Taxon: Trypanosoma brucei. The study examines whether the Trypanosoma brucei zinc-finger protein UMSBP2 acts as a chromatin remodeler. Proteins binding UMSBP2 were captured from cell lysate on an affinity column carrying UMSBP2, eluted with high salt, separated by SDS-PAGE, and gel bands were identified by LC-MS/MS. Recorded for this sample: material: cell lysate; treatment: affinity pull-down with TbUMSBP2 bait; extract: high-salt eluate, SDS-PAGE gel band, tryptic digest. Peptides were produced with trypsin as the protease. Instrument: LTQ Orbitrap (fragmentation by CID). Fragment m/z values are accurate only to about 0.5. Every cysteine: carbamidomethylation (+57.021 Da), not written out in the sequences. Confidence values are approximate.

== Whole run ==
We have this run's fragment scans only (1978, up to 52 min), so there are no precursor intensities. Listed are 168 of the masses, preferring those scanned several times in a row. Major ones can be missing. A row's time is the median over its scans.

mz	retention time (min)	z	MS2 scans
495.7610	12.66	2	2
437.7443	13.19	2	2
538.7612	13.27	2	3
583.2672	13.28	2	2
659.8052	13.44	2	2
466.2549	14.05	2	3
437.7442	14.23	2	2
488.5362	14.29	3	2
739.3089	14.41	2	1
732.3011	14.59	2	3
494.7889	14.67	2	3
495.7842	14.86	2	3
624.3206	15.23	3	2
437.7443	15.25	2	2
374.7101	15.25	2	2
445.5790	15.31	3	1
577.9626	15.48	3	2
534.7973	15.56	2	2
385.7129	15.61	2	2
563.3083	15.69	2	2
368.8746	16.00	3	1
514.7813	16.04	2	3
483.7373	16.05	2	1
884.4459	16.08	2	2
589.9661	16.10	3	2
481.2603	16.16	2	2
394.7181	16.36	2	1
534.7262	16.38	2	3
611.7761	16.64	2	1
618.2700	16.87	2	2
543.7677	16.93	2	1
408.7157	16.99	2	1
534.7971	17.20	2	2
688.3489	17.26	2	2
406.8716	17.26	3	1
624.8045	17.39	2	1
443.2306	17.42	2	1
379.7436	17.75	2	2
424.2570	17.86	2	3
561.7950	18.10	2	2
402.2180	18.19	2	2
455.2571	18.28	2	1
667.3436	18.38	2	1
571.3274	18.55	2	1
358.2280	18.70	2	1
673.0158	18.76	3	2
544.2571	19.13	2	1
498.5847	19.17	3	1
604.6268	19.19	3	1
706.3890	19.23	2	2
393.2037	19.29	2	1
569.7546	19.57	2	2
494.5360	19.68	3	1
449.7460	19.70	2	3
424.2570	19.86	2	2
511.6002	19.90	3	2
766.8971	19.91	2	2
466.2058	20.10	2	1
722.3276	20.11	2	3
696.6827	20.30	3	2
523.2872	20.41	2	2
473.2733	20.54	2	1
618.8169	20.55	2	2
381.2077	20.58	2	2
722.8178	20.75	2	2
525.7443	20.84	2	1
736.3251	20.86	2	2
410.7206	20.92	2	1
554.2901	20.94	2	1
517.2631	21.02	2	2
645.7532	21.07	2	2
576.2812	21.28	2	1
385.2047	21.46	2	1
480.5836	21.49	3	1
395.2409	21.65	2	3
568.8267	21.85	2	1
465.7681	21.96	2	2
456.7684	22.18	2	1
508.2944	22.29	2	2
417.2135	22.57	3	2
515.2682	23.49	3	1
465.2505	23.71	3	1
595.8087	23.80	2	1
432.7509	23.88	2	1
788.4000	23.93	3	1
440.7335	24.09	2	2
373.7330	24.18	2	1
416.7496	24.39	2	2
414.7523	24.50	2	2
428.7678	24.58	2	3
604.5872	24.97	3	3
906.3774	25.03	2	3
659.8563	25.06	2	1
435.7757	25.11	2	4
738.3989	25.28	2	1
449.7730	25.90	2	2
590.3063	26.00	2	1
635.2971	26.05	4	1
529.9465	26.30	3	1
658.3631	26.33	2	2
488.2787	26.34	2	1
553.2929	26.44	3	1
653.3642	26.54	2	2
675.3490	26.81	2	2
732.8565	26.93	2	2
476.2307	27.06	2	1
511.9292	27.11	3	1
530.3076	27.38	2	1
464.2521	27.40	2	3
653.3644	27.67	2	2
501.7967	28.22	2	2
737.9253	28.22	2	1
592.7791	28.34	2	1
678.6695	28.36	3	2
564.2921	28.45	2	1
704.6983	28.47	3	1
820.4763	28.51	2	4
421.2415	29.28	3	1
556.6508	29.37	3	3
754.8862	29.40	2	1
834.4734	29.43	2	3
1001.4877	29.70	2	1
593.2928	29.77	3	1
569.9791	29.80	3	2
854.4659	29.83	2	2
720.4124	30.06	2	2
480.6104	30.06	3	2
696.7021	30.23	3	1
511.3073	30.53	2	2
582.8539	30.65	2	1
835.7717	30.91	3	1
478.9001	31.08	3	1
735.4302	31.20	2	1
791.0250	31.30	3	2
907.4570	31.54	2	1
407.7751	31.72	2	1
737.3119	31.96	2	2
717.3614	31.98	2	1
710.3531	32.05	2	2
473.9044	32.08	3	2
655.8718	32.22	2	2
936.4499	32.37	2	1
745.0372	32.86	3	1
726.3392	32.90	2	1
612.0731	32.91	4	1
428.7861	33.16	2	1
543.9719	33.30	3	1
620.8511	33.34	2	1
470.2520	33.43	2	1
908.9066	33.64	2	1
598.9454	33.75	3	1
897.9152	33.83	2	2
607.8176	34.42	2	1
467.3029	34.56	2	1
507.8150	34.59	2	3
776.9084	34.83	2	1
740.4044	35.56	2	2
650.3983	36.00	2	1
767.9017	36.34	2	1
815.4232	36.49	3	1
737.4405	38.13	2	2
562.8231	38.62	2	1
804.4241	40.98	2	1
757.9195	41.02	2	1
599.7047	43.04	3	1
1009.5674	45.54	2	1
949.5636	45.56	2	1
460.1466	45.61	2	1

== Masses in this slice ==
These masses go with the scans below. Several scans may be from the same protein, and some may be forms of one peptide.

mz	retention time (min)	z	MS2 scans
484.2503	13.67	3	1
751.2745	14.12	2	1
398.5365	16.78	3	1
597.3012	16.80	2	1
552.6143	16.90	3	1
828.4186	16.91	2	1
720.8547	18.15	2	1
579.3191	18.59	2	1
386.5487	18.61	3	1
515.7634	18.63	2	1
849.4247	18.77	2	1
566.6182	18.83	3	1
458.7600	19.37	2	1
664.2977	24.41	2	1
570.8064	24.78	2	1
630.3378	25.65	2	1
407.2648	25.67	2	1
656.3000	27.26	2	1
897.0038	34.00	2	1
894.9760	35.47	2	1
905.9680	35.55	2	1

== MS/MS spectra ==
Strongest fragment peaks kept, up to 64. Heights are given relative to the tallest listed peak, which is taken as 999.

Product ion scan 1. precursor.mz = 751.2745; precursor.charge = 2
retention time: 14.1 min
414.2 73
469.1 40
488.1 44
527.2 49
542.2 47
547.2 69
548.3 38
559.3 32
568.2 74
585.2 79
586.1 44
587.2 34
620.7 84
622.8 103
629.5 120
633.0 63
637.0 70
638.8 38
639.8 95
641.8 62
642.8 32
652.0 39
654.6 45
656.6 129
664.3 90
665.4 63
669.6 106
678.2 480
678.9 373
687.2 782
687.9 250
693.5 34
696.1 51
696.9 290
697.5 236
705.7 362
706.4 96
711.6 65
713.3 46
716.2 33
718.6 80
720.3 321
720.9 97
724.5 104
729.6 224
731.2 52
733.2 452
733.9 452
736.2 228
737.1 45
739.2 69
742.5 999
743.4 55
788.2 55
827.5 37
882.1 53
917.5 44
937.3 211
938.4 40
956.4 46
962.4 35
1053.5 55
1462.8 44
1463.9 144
Best hit: no peptide assigned

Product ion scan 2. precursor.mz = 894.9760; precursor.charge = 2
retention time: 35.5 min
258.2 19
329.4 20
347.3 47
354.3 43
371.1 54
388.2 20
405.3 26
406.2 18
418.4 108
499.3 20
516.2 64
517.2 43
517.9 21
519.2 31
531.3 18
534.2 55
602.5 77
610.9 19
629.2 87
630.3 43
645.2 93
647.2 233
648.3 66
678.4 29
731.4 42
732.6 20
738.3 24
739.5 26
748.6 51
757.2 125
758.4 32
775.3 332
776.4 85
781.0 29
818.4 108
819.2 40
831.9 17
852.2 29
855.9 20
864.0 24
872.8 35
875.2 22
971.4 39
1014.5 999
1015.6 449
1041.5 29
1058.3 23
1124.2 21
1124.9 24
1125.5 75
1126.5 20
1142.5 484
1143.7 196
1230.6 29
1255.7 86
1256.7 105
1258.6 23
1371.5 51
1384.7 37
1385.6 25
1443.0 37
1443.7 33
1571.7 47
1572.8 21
Best hit: YLQELQPVSEAIAEAK
Match confidence: firm, 99%
Source protein: Nuclear segregation protein (Tb10.61.2670, Q388I7)
Explained peaks:
| m/z | ion |
|---|---|
| 347.3 | y3 +EAK |
| 418.4 | y4 +A |
| 531.3 | y5 +I |
| 602.5 | y6 +A |
| 731.4 | y7 +E |
| 818.4 | y8 +S |
| 1014.5 | y10 +PV |
| 1142.5 | y11 +Q |
| 1255.7 | y12 +L |
| 1384.7 | y13 +E |
| 405.3 | b3 +YLQ |
| 534.2 | b4 +E |
| 647.2 | b5 +L |
| 775.3 | b6 +Q |
| 971.4 | b8 +PV |
| 1058.3 | b9 +S |
| 1258.6 | b11 +EA |
| 1371.5 | b12 +I |
| 1571.7 | b14 +AE |
| 1125.5 | y11-NH3 |
| 388.2 | b3-NH3 |
| 516.2 | b4-H2O |
| 629.2 | b5-H2O |
| 758.4 | b6-NH3 |
| 1041.5 | b9-NH3 |
| 1230.6 | a11 |
| 757.2 | y14(2+) or b6-H2O |
| 648.3 | b5 13C |
| 776.4 | b6 13C |
| 819.2 | y8 13C |
| 1015.6 | y10 13C |
| 1126.5 | y11-NH3 13C |
| 1143.7 | y11 13C |
| 1385.6 | y13 13C |
| 1572.8 | b14 13C |

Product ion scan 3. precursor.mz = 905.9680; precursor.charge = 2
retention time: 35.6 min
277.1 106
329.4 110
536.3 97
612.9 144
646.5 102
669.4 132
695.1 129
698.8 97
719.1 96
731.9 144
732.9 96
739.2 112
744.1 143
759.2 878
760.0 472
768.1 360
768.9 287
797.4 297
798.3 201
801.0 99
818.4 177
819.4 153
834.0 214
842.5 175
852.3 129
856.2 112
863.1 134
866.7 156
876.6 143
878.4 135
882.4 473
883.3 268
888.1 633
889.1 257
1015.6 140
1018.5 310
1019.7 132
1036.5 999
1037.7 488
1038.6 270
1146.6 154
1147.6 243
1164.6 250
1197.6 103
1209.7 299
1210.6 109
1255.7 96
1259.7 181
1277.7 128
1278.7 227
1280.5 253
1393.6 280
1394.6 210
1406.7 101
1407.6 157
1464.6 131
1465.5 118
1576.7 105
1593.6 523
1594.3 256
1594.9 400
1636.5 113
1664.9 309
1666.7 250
Relative to scan 2, the neutral mass is about 21.98 Da heavier. Shared peaks include that scan's y8 and y12. Shifted by that mass: that scan's b5 to 669.4, b6 to 797.4, b11 to 1280.5, b12 to 1393.6, b14 to 1593.6.
Best hit: YLQELQPVSEAIAEAK with a sodium ion in place of a proton (+21.982 Da); the site is not settled
Match confidence: good, 90%
Source protein: Nuclear segregation protein (Tb10.61.2670, Q388I7)
Explained peaks:
| m/z | ion |
|---|---|
| 818.4 | y8 |
| 1255.7 | y12 |
| 1406.7 | y13 +E(na) |
| 768.1 | y14(2+) +Q |
| 277.1 | b2 +YL |
| 669.4 | b5 +QE(na)L |
| 797.4 | b6 +Q |
| 1209.7 | b10 |
| 1280.5 | b11 +A |
| 1393.6 | b12 +I |
| 1464.6 | b13 +A |
| 1593.6 | b14 +E |
| 1664.9 | b15 +A |
| 759.2 | y14-H2O(2+) |
| 876.6 | b7-H2O |
| 1576.7 | b14-NH3 |
| 1210.6 | b10 13C |
| 1394.6 | b12 13C |
| 1465.5 | b13 13C |

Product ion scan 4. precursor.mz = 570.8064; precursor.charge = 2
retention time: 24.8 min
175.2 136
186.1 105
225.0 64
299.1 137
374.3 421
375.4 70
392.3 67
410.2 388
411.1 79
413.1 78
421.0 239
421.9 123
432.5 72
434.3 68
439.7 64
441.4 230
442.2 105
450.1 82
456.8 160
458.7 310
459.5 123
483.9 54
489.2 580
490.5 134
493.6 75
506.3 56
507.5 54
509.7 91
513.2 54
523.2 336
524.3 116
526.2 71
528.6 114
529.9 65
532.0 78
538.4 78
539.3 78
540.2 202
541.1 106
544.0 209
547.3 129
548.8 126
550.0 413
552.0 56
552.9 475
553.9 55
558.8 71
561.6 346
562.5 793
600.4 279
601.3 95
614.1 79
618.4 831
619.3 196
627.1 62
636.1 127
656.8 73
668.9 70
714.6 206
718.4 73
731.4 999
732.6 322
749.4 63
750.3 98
Best hit: (pyro)-QIGQLEDAKR
Match confidence: firm, 99%
Source protein: Nuclear segregation protein (Tb10.61.2670, Q388I7)
Explained peaks:
| m/z | ion |
|---|---|
| 175.2 | y1 +R |
| 374.3 | y3 +AK |
| 489.2 | y4 +D |
| 618.4 | y5 +E |
| 731.4 | y6 +L |
| 458.7 | y8(2+) +GQ |
| 410.2 | b4 |
| 523.2 | b5 +L |
| 392.3 | b4-H2O |
| 506.3 | b5-NH3 |
| 749.4 | b7-H2O |
| 750.3 | b7-NH3 |
| 561.6 | p-H2O(2+) |
| 375.4 | y3 13C |
| 411.1 | b4 13C |
| 524.3 | b5 13C |
| 619.3 | y5 13C |
| 732.6 | y6 13C |

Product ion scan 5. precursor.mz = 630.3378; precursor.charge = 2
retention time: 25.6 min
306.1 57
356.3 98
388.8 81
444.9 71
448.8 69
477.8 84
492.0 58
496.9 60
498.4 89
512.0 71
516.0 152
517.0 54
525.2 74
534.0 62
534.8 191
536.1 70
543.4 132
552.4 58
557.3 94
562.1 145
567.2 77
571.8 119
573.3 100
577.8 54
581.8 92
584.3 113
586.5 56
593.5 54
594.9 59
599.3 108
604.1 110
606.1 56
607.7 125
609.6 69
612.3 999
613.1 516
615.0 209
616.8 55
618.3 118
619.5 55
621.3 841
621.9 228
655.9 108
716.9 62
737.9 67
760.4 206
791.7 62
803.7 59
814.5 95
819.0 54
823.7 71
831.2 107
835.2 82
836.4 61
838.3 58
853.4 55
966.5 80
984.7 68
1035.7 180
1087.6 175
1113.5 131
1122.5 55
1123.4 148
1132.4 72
Best hit: HSEEKLELFK
Match confidence: firm, 99%
Source protein: Nuclear segregation protein (Tb10.61.2670, Q388I7)
Explained peaks:
| m/z | ion |
|---|---|
| 536.1 | y4 |
| 1035.7 | y8 |
| 1122.5 | y9 +S |
| 562.1 | y9(2+) |
| 853.4 | b7 |
| 966.5 | b8 +L |
| 1113.5 | b9 +F |
| 557.3 | b9(2+) |
| 621.3 | p-H2O(2+) |

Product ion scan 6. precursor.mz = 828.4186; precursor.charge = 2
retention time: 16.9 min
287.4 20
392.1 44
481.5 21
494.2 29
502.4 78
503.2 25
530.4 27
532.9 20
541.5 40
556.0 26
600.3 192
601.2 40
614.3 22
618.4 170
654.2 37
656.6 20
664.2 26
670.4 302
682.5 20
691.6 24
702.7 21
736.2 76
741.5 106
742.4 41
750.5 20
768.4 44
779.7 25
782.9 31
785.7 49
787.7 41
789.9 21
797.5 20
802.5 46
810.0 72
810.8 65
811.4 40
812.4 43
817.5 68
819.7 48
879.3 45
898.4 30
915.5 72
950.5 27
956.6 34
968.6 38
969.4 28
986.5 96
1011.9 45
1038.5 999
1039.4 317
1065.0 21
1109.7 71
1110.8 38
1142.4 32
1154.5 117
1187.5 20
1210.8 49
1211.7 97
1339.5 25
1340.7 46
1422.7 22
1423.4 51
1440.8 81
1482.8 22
Best hit: SKTETAPEAAPAPTER
Match confidence: firm, 99%
Source protein: Nuclear segregation protein (Tb10.61.2670, Q388I7)
Explained peaks:
| m/z | ion |
|---|---|
| 502.4 | y4 |
| 670.4 | y6 +PA |
| 741.5 | y7 +A |
| 812.4 | y8 +A |
| 1038.5 | y10 +PE |
| 1109.7 | y11 +A |
| 1210.8 | y12 +T |
| 1440.8 | y14 +TE |
| 618.4 | b6 |
| 915.5 | b9 +PEA |
| 986.5 | b10 +A |
| 1154.5 | b12 +PA |
| 1422.7 | y14-H2O |
| 530.4 | b5-NH3 |
| 600.3 | b6-H2O |
| 898.4 | b9-NH3 |
| 968.6 | b10-H2O |
| 601.2 | b6-H2O 13C |
| 742.4 | y7 13C |
| 1039.4 | y10 13C |
| 1110.8 | y11 13C |

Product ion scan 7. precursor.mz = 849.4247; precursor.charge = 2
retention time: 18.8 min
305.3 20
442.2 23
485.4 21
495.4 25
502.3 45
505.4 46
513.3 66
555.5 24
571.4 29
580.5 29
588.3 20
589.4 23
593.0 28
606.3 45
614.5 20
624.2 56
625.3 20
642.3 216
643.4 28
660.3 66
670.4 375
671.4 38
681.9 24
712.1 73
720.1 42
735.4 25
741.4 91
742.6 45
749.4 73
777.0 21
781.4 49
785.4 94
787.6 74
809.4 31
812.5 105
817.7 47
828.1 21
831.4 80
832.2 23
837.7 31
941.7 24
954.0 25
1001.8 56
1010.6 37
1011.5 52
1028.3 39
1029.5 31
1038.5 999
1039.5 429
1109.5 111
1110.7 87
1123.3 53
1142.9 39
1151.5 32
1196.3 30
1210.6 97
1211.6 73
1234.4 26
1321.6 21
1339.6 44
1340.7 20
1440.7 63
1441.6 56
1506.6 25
Against scan 6, this peptide measures about 42.01 Da heavier. The peaks in common include scan 6's y4, y6, y7, y8, y10, y11, y12 and y14. Shifted by that mass: scan 6's b6 to 660.3.
Best hit: (ac)-SKTETAPEAAPAPTER
Match confidence: firm, 99%
Source protein: Nuclear segregation protein (Tb10.61.2670, Q388I7)
Explained peaks:
| m/z | ion |
|---|---|
| 502.3 | y4 |
| 670.4 | y6 +PA |
| 741.4 | y7 +A |
| 812.5 | y8 +A |
| 1038.5 | y10 +PE |
| 1109.5 | y11 +A |
| 1210.6 | y12 +T |
| 1339.6 | y13 +E |
| 1440.7 | y14 +T |
| 785.4 | y15(2+) +K |
| 589.4 | b5 |
| 660.3 | b6 +A |
| 1321.6 | y13-H2O |
| 571.4 | b5-H2O |
| 642.3 | b6-H2O |
| 1010.6 | b10-H2O |
| 1011.5 | b10-NH3 |
| 671.4 | y6 13C |
| 1039.5 | y10 13C |
| 1110.7 | y11 13C |
| 1211.6 | y12 13C |
| 1340.7 | y13 13C |
| 1441.6 | y14 13C |

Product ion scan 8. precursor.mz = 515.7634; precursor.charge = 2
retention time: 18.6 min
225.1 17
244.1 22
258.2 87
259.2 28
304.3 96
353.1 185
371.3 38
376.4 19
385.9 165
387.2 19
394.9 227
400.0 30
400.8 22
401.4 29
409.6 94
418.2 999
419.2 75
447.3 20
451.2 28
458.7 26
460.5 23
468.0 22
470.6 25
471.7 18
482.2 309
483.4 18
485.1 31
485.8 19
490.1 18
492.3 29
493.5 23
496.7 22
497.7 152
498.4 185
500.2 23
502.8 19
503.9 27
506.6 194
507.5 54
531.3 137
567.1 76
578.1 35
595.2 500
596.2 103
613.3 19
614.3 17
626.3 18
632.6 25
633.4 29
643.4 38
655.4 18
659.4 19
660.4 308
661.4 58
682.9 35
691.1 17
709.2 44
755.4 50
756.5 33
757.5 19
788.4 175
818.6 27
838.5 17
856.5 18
Best hit: EIQEINER
Match confidence: firm, 99%
Source protein: Nuclear segregation protein (Tb10.61.2670, Q388I7)
Explained peaks:
| m/z | ion |
|---|---|
| 304.3 | y2 +ER |
| 418.2 | y3 +N |
| 531.3 | y4 +I |
| 660.4 | y5 +E |
| 788.4 | y6 +Q |
| 394.9 | y6(2+) |
| 371.3 | b3 +EIQ |
| 500.2 | b4 +E |
| 643.4 | y5-NH3 |
| 385.9 | y6-H2O(2+) |
| 353.1 | b3-H2O |
| 482.2 | b4-H2O |
| 506.6 | p-H2O(2+) |
| 419.2 | y3 13C |
| 483.4 | b4-H2O 13C |
| 661.4 | y5 13C |

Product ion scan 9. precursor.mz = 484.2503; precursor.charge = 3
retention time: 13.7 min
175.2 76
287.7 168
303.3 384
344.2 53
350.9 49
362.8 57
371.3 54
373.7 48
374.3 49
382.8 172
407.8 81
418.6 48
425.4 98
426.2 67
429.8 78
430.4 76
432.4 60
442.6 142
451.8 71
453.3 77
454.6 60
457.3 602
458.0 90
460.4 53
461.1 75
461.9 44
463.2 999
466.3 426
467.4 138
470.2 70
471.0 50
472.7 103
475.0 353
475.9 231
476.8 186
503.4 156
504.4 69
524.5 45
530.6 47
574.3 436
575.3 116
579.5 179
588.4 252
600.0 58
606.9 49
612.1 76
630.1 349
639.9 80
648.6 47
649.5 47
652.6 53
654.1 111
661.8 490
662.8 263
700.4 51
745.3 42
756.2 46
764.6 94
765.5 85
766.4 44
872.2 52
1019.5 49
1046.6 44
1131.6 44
Best hit: KM(ox)ETSGGGLAAEKR
Match confidence: firm, 99%
Source protein: Nuclear segregation protein (Tb10.61.2670, Q388I7)
Explained peaks:
| m/z | ion |
|---|---|
| 175.2 | y1 +R |
| 303.3 | y2 +K |
| 432.4 | y3 +E |
| 503.4 | y4 +A |
| 574.3 | y5 +A |
| 429.8 | y9(2+) |
| 1046.6 | y11 +TS |
| 588.4 | y12(2+) +E |
| 661.8 | y13(2+) +M(ox) |
| 764.6 | b8 |
| 382.8 | b8(2+) |
| 475.0 | b10(2+) +LA |
| 1019.5 | b11 +A |
| 579.5 | y12-H2O(2+) |
| 1131.6 | b12-NH3 |
| 630.1 | b13-H2O(2+) |
| 504.4 | y4 13C |
| 575.3 | y5 13C |

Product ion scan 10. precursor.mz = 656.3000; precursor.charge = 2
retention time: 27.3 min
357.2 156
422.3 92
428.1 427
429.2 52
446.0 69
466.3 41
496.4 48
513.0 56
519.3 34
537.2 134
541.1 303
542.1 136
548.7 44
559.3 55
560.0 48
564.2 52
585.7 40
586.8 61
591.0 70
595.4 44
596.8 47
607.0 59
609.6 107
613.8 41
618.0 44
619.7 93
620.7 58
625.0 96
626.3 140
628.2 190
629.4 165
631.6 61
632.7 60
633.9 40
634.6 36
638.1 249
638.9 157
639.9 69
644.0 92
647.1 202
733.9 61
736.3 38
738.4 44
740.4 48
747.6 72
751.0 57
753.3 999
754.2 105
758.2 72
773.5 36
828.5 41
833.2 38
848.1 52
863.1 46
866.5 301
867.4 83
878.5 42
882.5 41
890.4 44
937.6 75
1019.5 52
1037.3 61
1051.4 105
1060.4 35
Best hit: EMNALSEDFQK
Match confidence: firm, 99%
Source protein: Nuclear segregation protein (Tb10.61.2670, Q388I7)
Explained peaks:
| m/z | ion |
|---|---|
| 422.3 | y3 +FQK |
| 537.2 | y4 +D |
| 753.3 | y6 +SE |
| 866.5 | y7 +L |
| 937.6 | y8 +A |
| 1051.4 | y9 +N |
| 559.3 | b5 |
| 890.4 | b8 +SED |
| 519.3 | y4-H2O |
| 736.3 | y6-NH3 |
| 357.2 | b3-H2O |
| 428.1 | b4-H2O |
| 541.1 | b5-H2O |
| 628.2 | b6-H2O |
| 758.2 | b7-NH3 |
| 1019.5 | b9-H2O |
| 542.1 | b5-H2O 13C |
| 754.2 | y6 13C |
| 867.4 | y7 13C |

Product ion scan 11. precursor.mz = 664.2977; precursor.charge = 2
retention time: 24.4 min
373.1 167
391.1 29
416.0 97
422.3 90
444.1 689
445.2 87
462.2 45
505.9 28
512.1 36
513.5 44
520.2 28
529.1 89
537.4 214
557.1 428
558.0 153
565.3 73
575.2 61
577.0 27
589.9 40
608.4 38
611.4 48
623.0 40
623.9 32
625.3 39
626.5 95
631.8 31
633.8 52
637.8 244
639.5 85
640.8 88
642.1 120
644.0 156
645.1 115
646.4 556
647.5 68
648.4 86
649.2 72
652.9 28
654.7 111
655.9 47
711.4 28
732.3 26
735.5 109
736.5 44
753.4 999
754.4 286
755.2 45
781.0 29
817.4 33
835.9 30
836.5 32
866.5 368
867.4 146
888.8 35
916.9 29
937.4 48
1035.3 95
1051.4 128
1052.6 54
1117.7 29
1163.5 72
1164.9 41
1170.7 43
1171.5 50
Against scan 10, the neutral mass is about 16.00 Da heavier. The peaks in common include scan 10's y3, y4, y6, y7, y8 and y9. Moved by the same mass: scan 10's b5 to 575.2.
Best hit: EM(ox)NALSEDFQK
Match confidence: firm, 99%
Source protein: Nuclear segregation protein (Tb10.61.2670, Q388I7)
Explained peaks:
| m/z | ion |
|---|---|
| 422.3 | y3 +FQK |
| 537.4 | y4 +D |
| 753.4 | y6 +SE |
| 866.5 | y7 +L |
| 937.4 | y8 +A |
| 1051.4 | y9 +N |
| 391.1 | b3 +EM(ox)N |
| 462.2 | b4 +A |
| 575.2 | b5 +L |
| 648.4 | y5-H2O |
| 373.1 | b3-H2O |
| 444.1 | b4-H2O |
| 1163.5 | b10-H2O |
| 754.4 | y6 13C |
| 867.4 | y7 13C |
| 1052.6 | y9 13C |

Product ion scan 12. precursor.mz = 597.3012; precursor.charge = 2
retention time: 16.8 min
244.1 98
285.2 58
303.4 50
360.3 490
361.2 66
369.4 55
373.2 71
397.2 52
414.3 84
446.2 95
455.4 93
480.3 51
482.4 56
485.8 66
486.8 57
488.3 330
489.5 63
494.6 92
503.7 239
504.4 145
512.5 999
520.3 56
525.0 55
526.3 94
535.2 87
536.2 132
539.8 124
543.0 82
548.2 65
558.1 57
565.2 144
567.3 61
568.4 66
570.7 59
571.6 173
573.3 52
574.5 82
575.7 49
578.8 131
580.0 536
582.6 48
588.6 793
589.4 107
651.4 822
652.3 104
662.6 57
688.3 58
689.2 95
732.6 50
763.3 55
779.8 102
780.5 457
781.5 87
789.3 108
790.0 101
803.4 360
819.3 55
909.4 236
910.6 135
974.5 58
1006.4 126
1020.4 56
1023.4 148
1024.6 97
Best hit: GLNEEYKGQR
Match confidence: firm, 99%
Source protein: Nuclear segregation protein (Tb10.61.2670, Q388I7)
Explained peaks:
| m/z | ion |
|---|---|
| 303.4 | y2 +QR |
| 360.3 | y3 +G |
| 488.3 | y4 +K |
| 651.4 | y5 +Y |
| 780.5 | y6 +E |
| 909.4 | y7 +E |
| 455.4 | y7(2+) |
| 1023.4 | y8 +N |
| 512.5 | y8(2+) |
| 414.3 | b4 |
| 763.3 | y6-NH3 |
| 1006.4 | y8-NH3 |
| 397.2 | b4-NH3 |
| 526.3 | b5-NH3 |
| 688.3 | b6-H2O |
| 689.2 | b6-NH3 |
| 446.2 | b8(2+) or y7-H2O(2+) |
| 588.6 | p-H2O(2+) |
| 361.2 | y3 13C |
| 489.5 | y4 13C |
| 652.3 | y5 13C |
| 781.5 | y6 13C |
| 910.6 | y7 13C |
| 1024.6 | y8 13C |

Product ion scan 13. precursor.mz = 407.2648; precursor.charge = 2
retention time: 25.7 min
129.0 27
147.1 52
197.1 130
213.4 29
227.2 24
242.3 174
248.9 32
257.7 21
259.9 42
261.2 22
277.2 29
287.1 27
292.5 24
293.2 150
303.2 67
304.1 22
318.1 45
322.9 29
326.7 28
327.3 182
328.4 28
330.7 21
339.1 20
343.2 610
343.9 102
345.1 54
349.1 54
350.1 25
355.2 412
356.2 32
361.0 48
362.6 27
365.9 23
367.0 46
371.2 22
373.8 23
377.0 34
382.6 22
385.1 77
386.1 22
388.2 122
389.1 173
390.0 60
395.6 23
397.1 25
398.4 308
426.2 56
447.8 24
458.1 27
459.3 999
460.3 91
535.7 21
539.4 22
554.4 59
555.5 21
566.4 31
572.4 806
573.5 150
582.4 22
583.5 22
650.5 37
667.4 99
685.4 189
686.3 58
Best hit: GALIAQIK
Match confidence: firm, 99%
Source protein: Nuclear segregation protein (Tb10.61.2670, Q388I7)
Explained peaks:
| m/z | ion |
|---|---|
| 147.1 | y1 +K |
| 388.2 | y3 +QI |
| 459.3 | y4 +A |
| 572.4 | y5 +I |
| 685.4 | y6 +L |
| 343.2 | y6(2+) |
| 242.3 | b3 +GAL |
| 355.2 | b4 +I |
| 426.2 | b5 +A |
| 667.4 | b7 +QI |
| 371.2 | y3-NH3 |
| 398.4 | p-H2O(2+) |
| 356.2 | b4 13C |
| 460.3 | y4 13C |
| 573.5 | y5 13C |
| 686.3 | y6 13C |

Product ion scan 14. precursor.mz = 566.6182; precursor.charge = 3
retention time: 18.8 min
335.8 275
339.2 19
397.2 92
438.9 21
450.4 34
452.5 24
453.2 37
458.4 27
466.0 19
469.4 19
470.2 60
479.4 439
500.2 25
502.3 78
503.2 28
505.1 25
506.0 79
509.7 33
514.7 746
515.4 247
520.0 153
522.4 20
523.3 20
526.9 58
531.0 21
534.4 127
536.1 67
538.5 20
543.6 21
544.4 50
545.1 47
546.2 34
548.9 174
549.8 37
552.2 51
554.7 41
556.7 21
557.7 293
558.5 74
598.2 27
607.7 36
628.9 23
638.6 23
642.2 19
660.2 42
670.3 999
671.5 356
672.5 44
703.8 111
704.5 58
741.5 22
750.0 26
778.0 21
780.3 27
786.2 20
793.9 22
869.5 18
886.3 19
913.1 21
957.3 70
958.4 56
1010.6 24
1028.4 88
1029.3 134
Same neutral mass as scan 7, in a different charge state and at about the same time. The peaks in common include that scan's b6, y4, y6 and y7.
Best hit: (ac)-SKTETAPEAAPAPTER
Match confidence: good, 90%
Source protein: Nuclear segregation protein (Tb10.61.2670, Q388I7)
Explained peaks:
| m/z | ion |
|---|---|
| 502.3 | y4 |
| 670.3 | y6 +PA |
| 335.8 | y6(2+) |
| 741.5 | y7 +A |
| 520.0 | y10(2+) +PEA |
| 660.2 | b6 |
| 886.3 | b8 +PE |
| 957.3 | b9 +A |
| 479.4 | b9(2+) |
| 1028.4 | b10 +A |
| 514.7 | b10(2+) |
| 503.2 | y4 13C |
| 671.5 | y6 13C |

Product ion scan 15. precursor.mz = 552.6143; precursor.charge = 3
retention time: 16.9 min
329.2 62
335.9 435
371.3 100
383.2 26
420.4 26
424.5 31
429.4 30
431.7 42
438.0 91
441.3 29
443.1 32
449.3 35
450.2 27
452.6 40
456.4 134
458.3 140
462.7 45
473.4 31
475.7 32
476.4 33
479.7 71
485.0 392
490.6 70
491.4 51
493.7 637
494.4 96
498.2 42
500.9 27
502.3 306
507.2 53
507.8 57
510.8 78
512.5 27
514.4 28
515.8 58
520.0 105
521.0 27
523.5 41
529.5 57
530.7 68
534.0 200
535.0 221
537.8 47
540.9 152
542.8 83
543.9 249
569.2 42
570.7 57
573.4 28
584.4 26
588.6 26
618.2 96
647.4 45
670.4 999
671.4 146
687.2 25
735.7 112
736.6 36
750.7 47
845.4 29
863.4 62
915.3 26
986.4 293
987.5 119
Same neutral mass as scan 6, at another charge and at about the same time. Recurring here: scan 6's b6, b9, b10 and y4.
Best hit: SKTETAPEAAPAPTER
Match confidence: good, 90%
Source protein: Nuclear segregation protein (Tb10.61.2670, Q388I7)
Explained peaks:
| m/z | ion |
|---|---|
| 502.3 | y4 |
| 573.4 | y5 +A |
| 335.9 | y6(2+) +P |
| 371.3 | y7(2+) +A |
| 520.0 | y10(2+) +PEA |
| 618.2 | b6 |
| 915.3 | b9 +PEA |
| 458.3 | b9(2+) |
| 986.4 | b10 +A |
| 493.7 | b10(2+) |
| 485.0 | b10-H2O(2+) |
| 670.4 | y6 or y13(2+) |
| 987.5 | b10 13C |

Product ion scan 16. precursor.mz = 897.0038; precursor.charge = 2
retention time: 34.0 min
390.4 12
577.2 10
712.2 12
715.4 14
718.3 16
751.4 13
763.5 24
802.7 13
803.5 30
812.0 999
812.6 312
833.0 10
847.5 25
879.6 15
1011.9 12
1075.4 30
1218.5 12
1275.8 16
Best hit: VAPPPLTASLQSLQSQR
Match confidence: good, 90%
Source protein: Splicing factor Cactin C-terminal domain-containing protein (Tb11.01.3480, Q383B9)
Explained peaks:
| m/z | ion |
|---|---|
| 718.3 | y6 |
| 763.5 | y14(2+) |
| 812.0 | y15(2+) +P |
| 847.5 | y16(2+) +A |
| 1075.4 | b11 |

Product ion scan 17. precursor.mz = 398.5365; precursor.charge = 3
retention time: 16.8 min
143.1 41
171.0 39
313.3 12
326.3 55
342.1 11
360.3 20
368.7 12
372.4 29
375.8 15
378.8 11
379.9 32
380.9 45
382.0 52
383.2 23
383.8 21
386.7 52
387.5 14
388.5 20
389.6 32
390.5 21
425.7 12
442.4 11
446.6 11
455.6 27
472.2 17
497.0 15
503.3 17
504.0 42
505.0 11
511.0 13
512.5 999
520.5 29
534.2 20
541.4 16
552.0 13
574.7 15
Best hit: GLNEEYKGQR
Match confidence: firm, 98%
Source protein: Nuclear segregation protein (Tb10.61.2670, Q388I7)
Explained peaks:
| m/z | ion |
|---|---|
| 326.3 | y5(2+) |
| 512.5 | y8(2+) +NEE |
| 171.0 | b2 +GL |

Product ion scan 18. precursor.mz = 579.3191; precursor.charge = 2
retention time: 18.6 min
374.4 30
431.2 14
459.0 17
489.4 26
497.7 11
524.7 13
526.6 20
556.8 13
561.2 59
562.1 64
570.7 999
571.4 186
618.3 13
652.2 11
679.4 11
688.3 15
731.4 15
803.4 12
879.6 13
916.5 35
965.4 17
Best hit: QIGQLEDAKR
Match confidence: firm, 99%
Source protein: Nuclear segregation protein (Tb10.61.2670, Q388I7)
Explained peaks:
| m/z | ion |
|---|---|
| 374.4 | y3 +AKR |
| 489.4 | y4 +D |
| 916.5 | y8 |
| 570.7 | p-H2O(2+) |

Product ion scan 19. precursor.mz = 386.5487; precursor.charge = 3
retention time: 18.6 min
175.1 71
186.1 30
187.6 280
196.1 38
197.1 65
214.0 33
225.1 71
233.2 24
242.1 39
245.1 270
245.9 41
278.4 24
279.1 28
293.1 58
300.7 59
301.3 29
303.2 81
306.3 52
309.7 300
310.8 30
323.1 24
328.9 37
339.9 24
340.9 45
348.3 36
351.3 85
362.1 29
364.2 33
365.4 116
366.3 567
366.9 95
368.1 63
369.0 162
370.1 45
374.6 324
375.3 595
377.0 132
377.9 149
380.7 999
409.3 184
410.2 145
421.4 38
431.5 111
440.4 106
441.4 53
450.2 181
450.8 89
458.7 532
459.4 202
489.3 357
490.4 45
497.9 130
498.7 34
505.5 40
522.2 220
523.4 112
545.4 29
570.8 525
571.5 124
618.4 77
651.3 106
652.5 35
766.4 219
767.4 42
Against scan 4, this peptide measures about 17.03 Da heavier. The peaks in common include that scan's y1, y4, y5 and y8(2+).
Best hit: QIGQLEDAKR
Match confidence: firm, 99%
Source protein: Nuclear segregation protein (Tb10.61.2670, Q388I7)
Explained peaks:
| m/z | ion |
|---|---|
| 175.1 | y1 +R |
| 303.2 | y2 +K |
| 187.6 | y3(2+) +A |
| 489.3 | y4 +D |
| 618.4 | y5 +E |
| 309.7 | y5(2+) |
| 366.3 | y6(2+) +L |
| 458.7 | y8(2+) +GQ |
| 242.1 | b2 +QI |
| 225.1 | b2-NH3 |
| 409.3 | b4-H2O |
| 522.2 | b5-H2O |
| 651.3 | b6-H2O |
| 766.4 | b7-H2O |
| 380.7 | p-H2O(3+) |
| 490.4 | y4 13C |

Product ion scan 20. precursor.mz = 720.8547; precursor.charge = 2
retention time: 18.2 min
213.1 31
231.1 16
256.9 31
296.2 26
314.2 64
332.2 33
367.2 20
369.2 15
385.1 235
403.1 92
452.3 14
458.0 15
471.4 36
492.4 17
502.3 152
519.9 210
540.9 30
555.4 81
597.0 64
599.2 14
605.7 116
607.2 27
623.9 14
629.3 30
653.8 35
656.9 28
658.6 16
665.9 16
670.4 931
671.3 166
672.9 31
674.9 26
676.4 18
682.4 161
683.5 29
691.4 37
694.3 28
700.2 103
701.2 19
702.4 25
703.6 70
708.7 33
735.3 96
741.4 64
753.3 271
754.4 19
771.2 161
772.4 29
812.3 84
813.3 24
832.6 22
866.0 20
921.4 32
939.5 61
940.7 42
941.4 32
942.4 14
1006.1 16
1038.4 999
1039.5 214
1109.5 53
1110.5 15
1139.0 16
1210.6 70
Against scan 15, this peptide measures about 215.13 Da lighter. Shared peaks include that scan's y4 and y10(2+). Shifted by that mass: scan 15's b6 to 403.1 (b4 here), b9 to 700.2 (b7 here), b10 to 771.2 (b8 here).
Best hit: TETAPEAAPAPTER
Match confidence: firm, 99%
Source protein: Nuclear segregation protein (Tb10.61.2670, Q388I7)
Explained peaks:
| m/z | ion |
|---|---|
| 502.3 | y4 |
| 670.4 | y6 +PA |
| 741.4 | y7 +A |
| 812.3 | y8 +A |
| 941.4 | y9 +E |
| 471.4 | y9(2+) |
| 1038.4 | y10 +P |
| 519.9 | y10(2+) |
| 555.4 | y11(2+) +A |
| 1210.6 | y12 +T |
| 605.7 | y12(2+) |
| 332.2 | b3 +TET |
| 403.1 | b4 +A |
| 629.3 | b6 +PE |
| 700.2 | b7 +A |
| 771.2 | b8 +A |
| 939.5 | b10 +PA |
| 213.1 | b2-H2O |
| 314.2 | b3-H2O |
| 385.1 | b4-H2O |
| 682.4 | b7-H2O |
| 753.3 | b8-H2O |
| 921.4 | b10-H2O |
| 671.3 | y6 13C |
| 683.5 | b7-H2O 13C |
| 701.2 | b7 13C |
| 754.4 | b8-H2O 13C |
| 772.4 | b8 13C |
| 813.3 | y8 13C |
| 942.4 | y9 13C |
| 1039.5 | y10 13C |

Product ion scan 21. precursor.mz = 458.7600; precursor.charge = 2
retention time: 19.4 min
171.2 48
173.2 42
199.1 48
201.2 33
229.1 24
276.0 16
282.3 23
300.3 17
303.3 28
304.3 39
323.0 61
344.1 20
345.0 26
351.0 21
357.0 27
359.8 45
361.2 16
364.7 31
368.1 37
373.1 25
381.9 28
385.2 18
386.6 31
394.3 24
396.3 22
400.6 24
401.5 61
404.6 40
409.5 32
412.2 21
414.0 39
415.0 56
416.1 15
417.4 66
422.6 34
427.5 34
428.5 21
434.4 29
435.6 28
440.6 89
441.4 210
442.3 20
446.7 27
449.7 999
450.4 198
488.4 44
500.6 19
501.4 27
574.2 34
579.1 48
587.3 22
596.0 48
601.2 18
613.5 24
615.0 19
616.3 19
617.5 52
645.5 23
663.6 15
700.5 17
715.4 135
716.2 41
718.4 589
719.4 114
Best hit: VVTEAIER
Match confidence: firm, 98%
Source protein: Splicing factor Cactin C-terminal domain-containing protein (Tb11.01.3480, Q383B9)
Explained peaks:
| m/z | ion |
|---|---|
| 304.3 | y2 +ER |
| 417.4 | y3 +I |
| 488.4 | y4 +A |
| 617.5 | y5 +E |
| 718.4 | y6 +T |
| 613.5 | b6 |
| 282.3 | b3-H2O |
| 449.7 | p-H2O(2+) |
| 719.4 | y6 13C |

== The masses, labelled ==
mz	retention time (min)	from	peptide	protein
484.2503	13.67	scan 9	KM(ox)ETSGGGLAAEKR	Nuclear segregation protein (Q388I7)
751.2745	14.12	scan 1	no label	-
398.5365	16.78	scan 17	GLNEEYKGQR	Nuclear segregation protein (Q388I7)
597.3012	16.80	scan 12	GLNEEYKGQR	Nuclear segregation protein (Q388I7)
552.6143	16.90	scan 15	SKTETAPEAAPAPTER	Nuclear segregation protein (Q388I7)
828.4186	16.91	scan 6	SKTETAPEAAPAPTER	Nuclear segregation protein (Q388I7)
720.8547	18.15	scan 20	TETAPEAAPAPTER	Nuclear segregation protein (Q388I7)
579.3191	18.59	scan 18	QIGQLEDAKR	Nuclear segregation protein (Q388I7)
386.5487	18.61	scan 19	QIGQLEDAKR	Nuclear segregation protein (Q388I7)
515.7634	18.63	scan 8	EIQEINER	Nuclear segregation protein (Q388I7)
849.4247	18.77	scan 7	(ac)-SKTETAPEAAPAPTER	Nuclear segregation protein (Q388I7)
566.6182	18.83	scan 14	(ac)-SKTETAPEAAPAPTER	Nuclear segregation protein (Q388I7)
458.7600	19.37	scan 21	VVTEAIER	Splicing factor Cactin C-terminal domain-containing protein (Q383B9)
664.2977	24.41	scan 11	EM(ox)NALSEDFQK	Nuclear segregation protein (Q388I7)
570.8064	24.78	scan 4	(pyro)-QIGQLEDAKR	Nuclear segregation protein (Q388I7)
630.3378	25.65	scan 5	HSEEKLELFK	Nuclear segregation protein (Q388I7)
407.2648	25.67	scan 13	GALIAQIK	Nuclear segregation protein (Q388I7)
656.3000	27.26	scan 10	EMNALSEDFQK	Nuclear segregation protein (Q388I7)
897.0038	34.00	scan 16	VAPPPLTASLQSLQSQR	Splicing factor Cactin C-terminal domain-containing protein (Q383B9)
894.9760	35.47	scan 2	YLQELQPVSEAIAEAK	Nuclear segregation protein (Q388I7)
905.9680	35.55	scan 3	YLQELQPVSEAIAEAK, carrying a sodium ion in place of a proton (+21.982 Da) at an undetermined site	Nuclear segregation protein (Q388I7)

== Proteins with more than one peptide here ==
- Scans 2, 3, 4, 5, 6, 7, 8, 9, 10, 11, 12, 13, 14, 15, 17, 18, 19 and 20: 10 peptides of Nuclear segregation protein (Tb10.61.2670, Q388I7). These scans cover residues 2-17, 50-57, 141-154, 158-183, 192-199, 202-211, 248-258 and 397-406 of its 479 residues.
- Scans 16 and 21: 2 peptides of Splicing factor Cactin C-terminal domain-containing protein (Tb11.01.3480, Q383B9). These scans cover residues 73-80 and 351-367 of its 572 residues.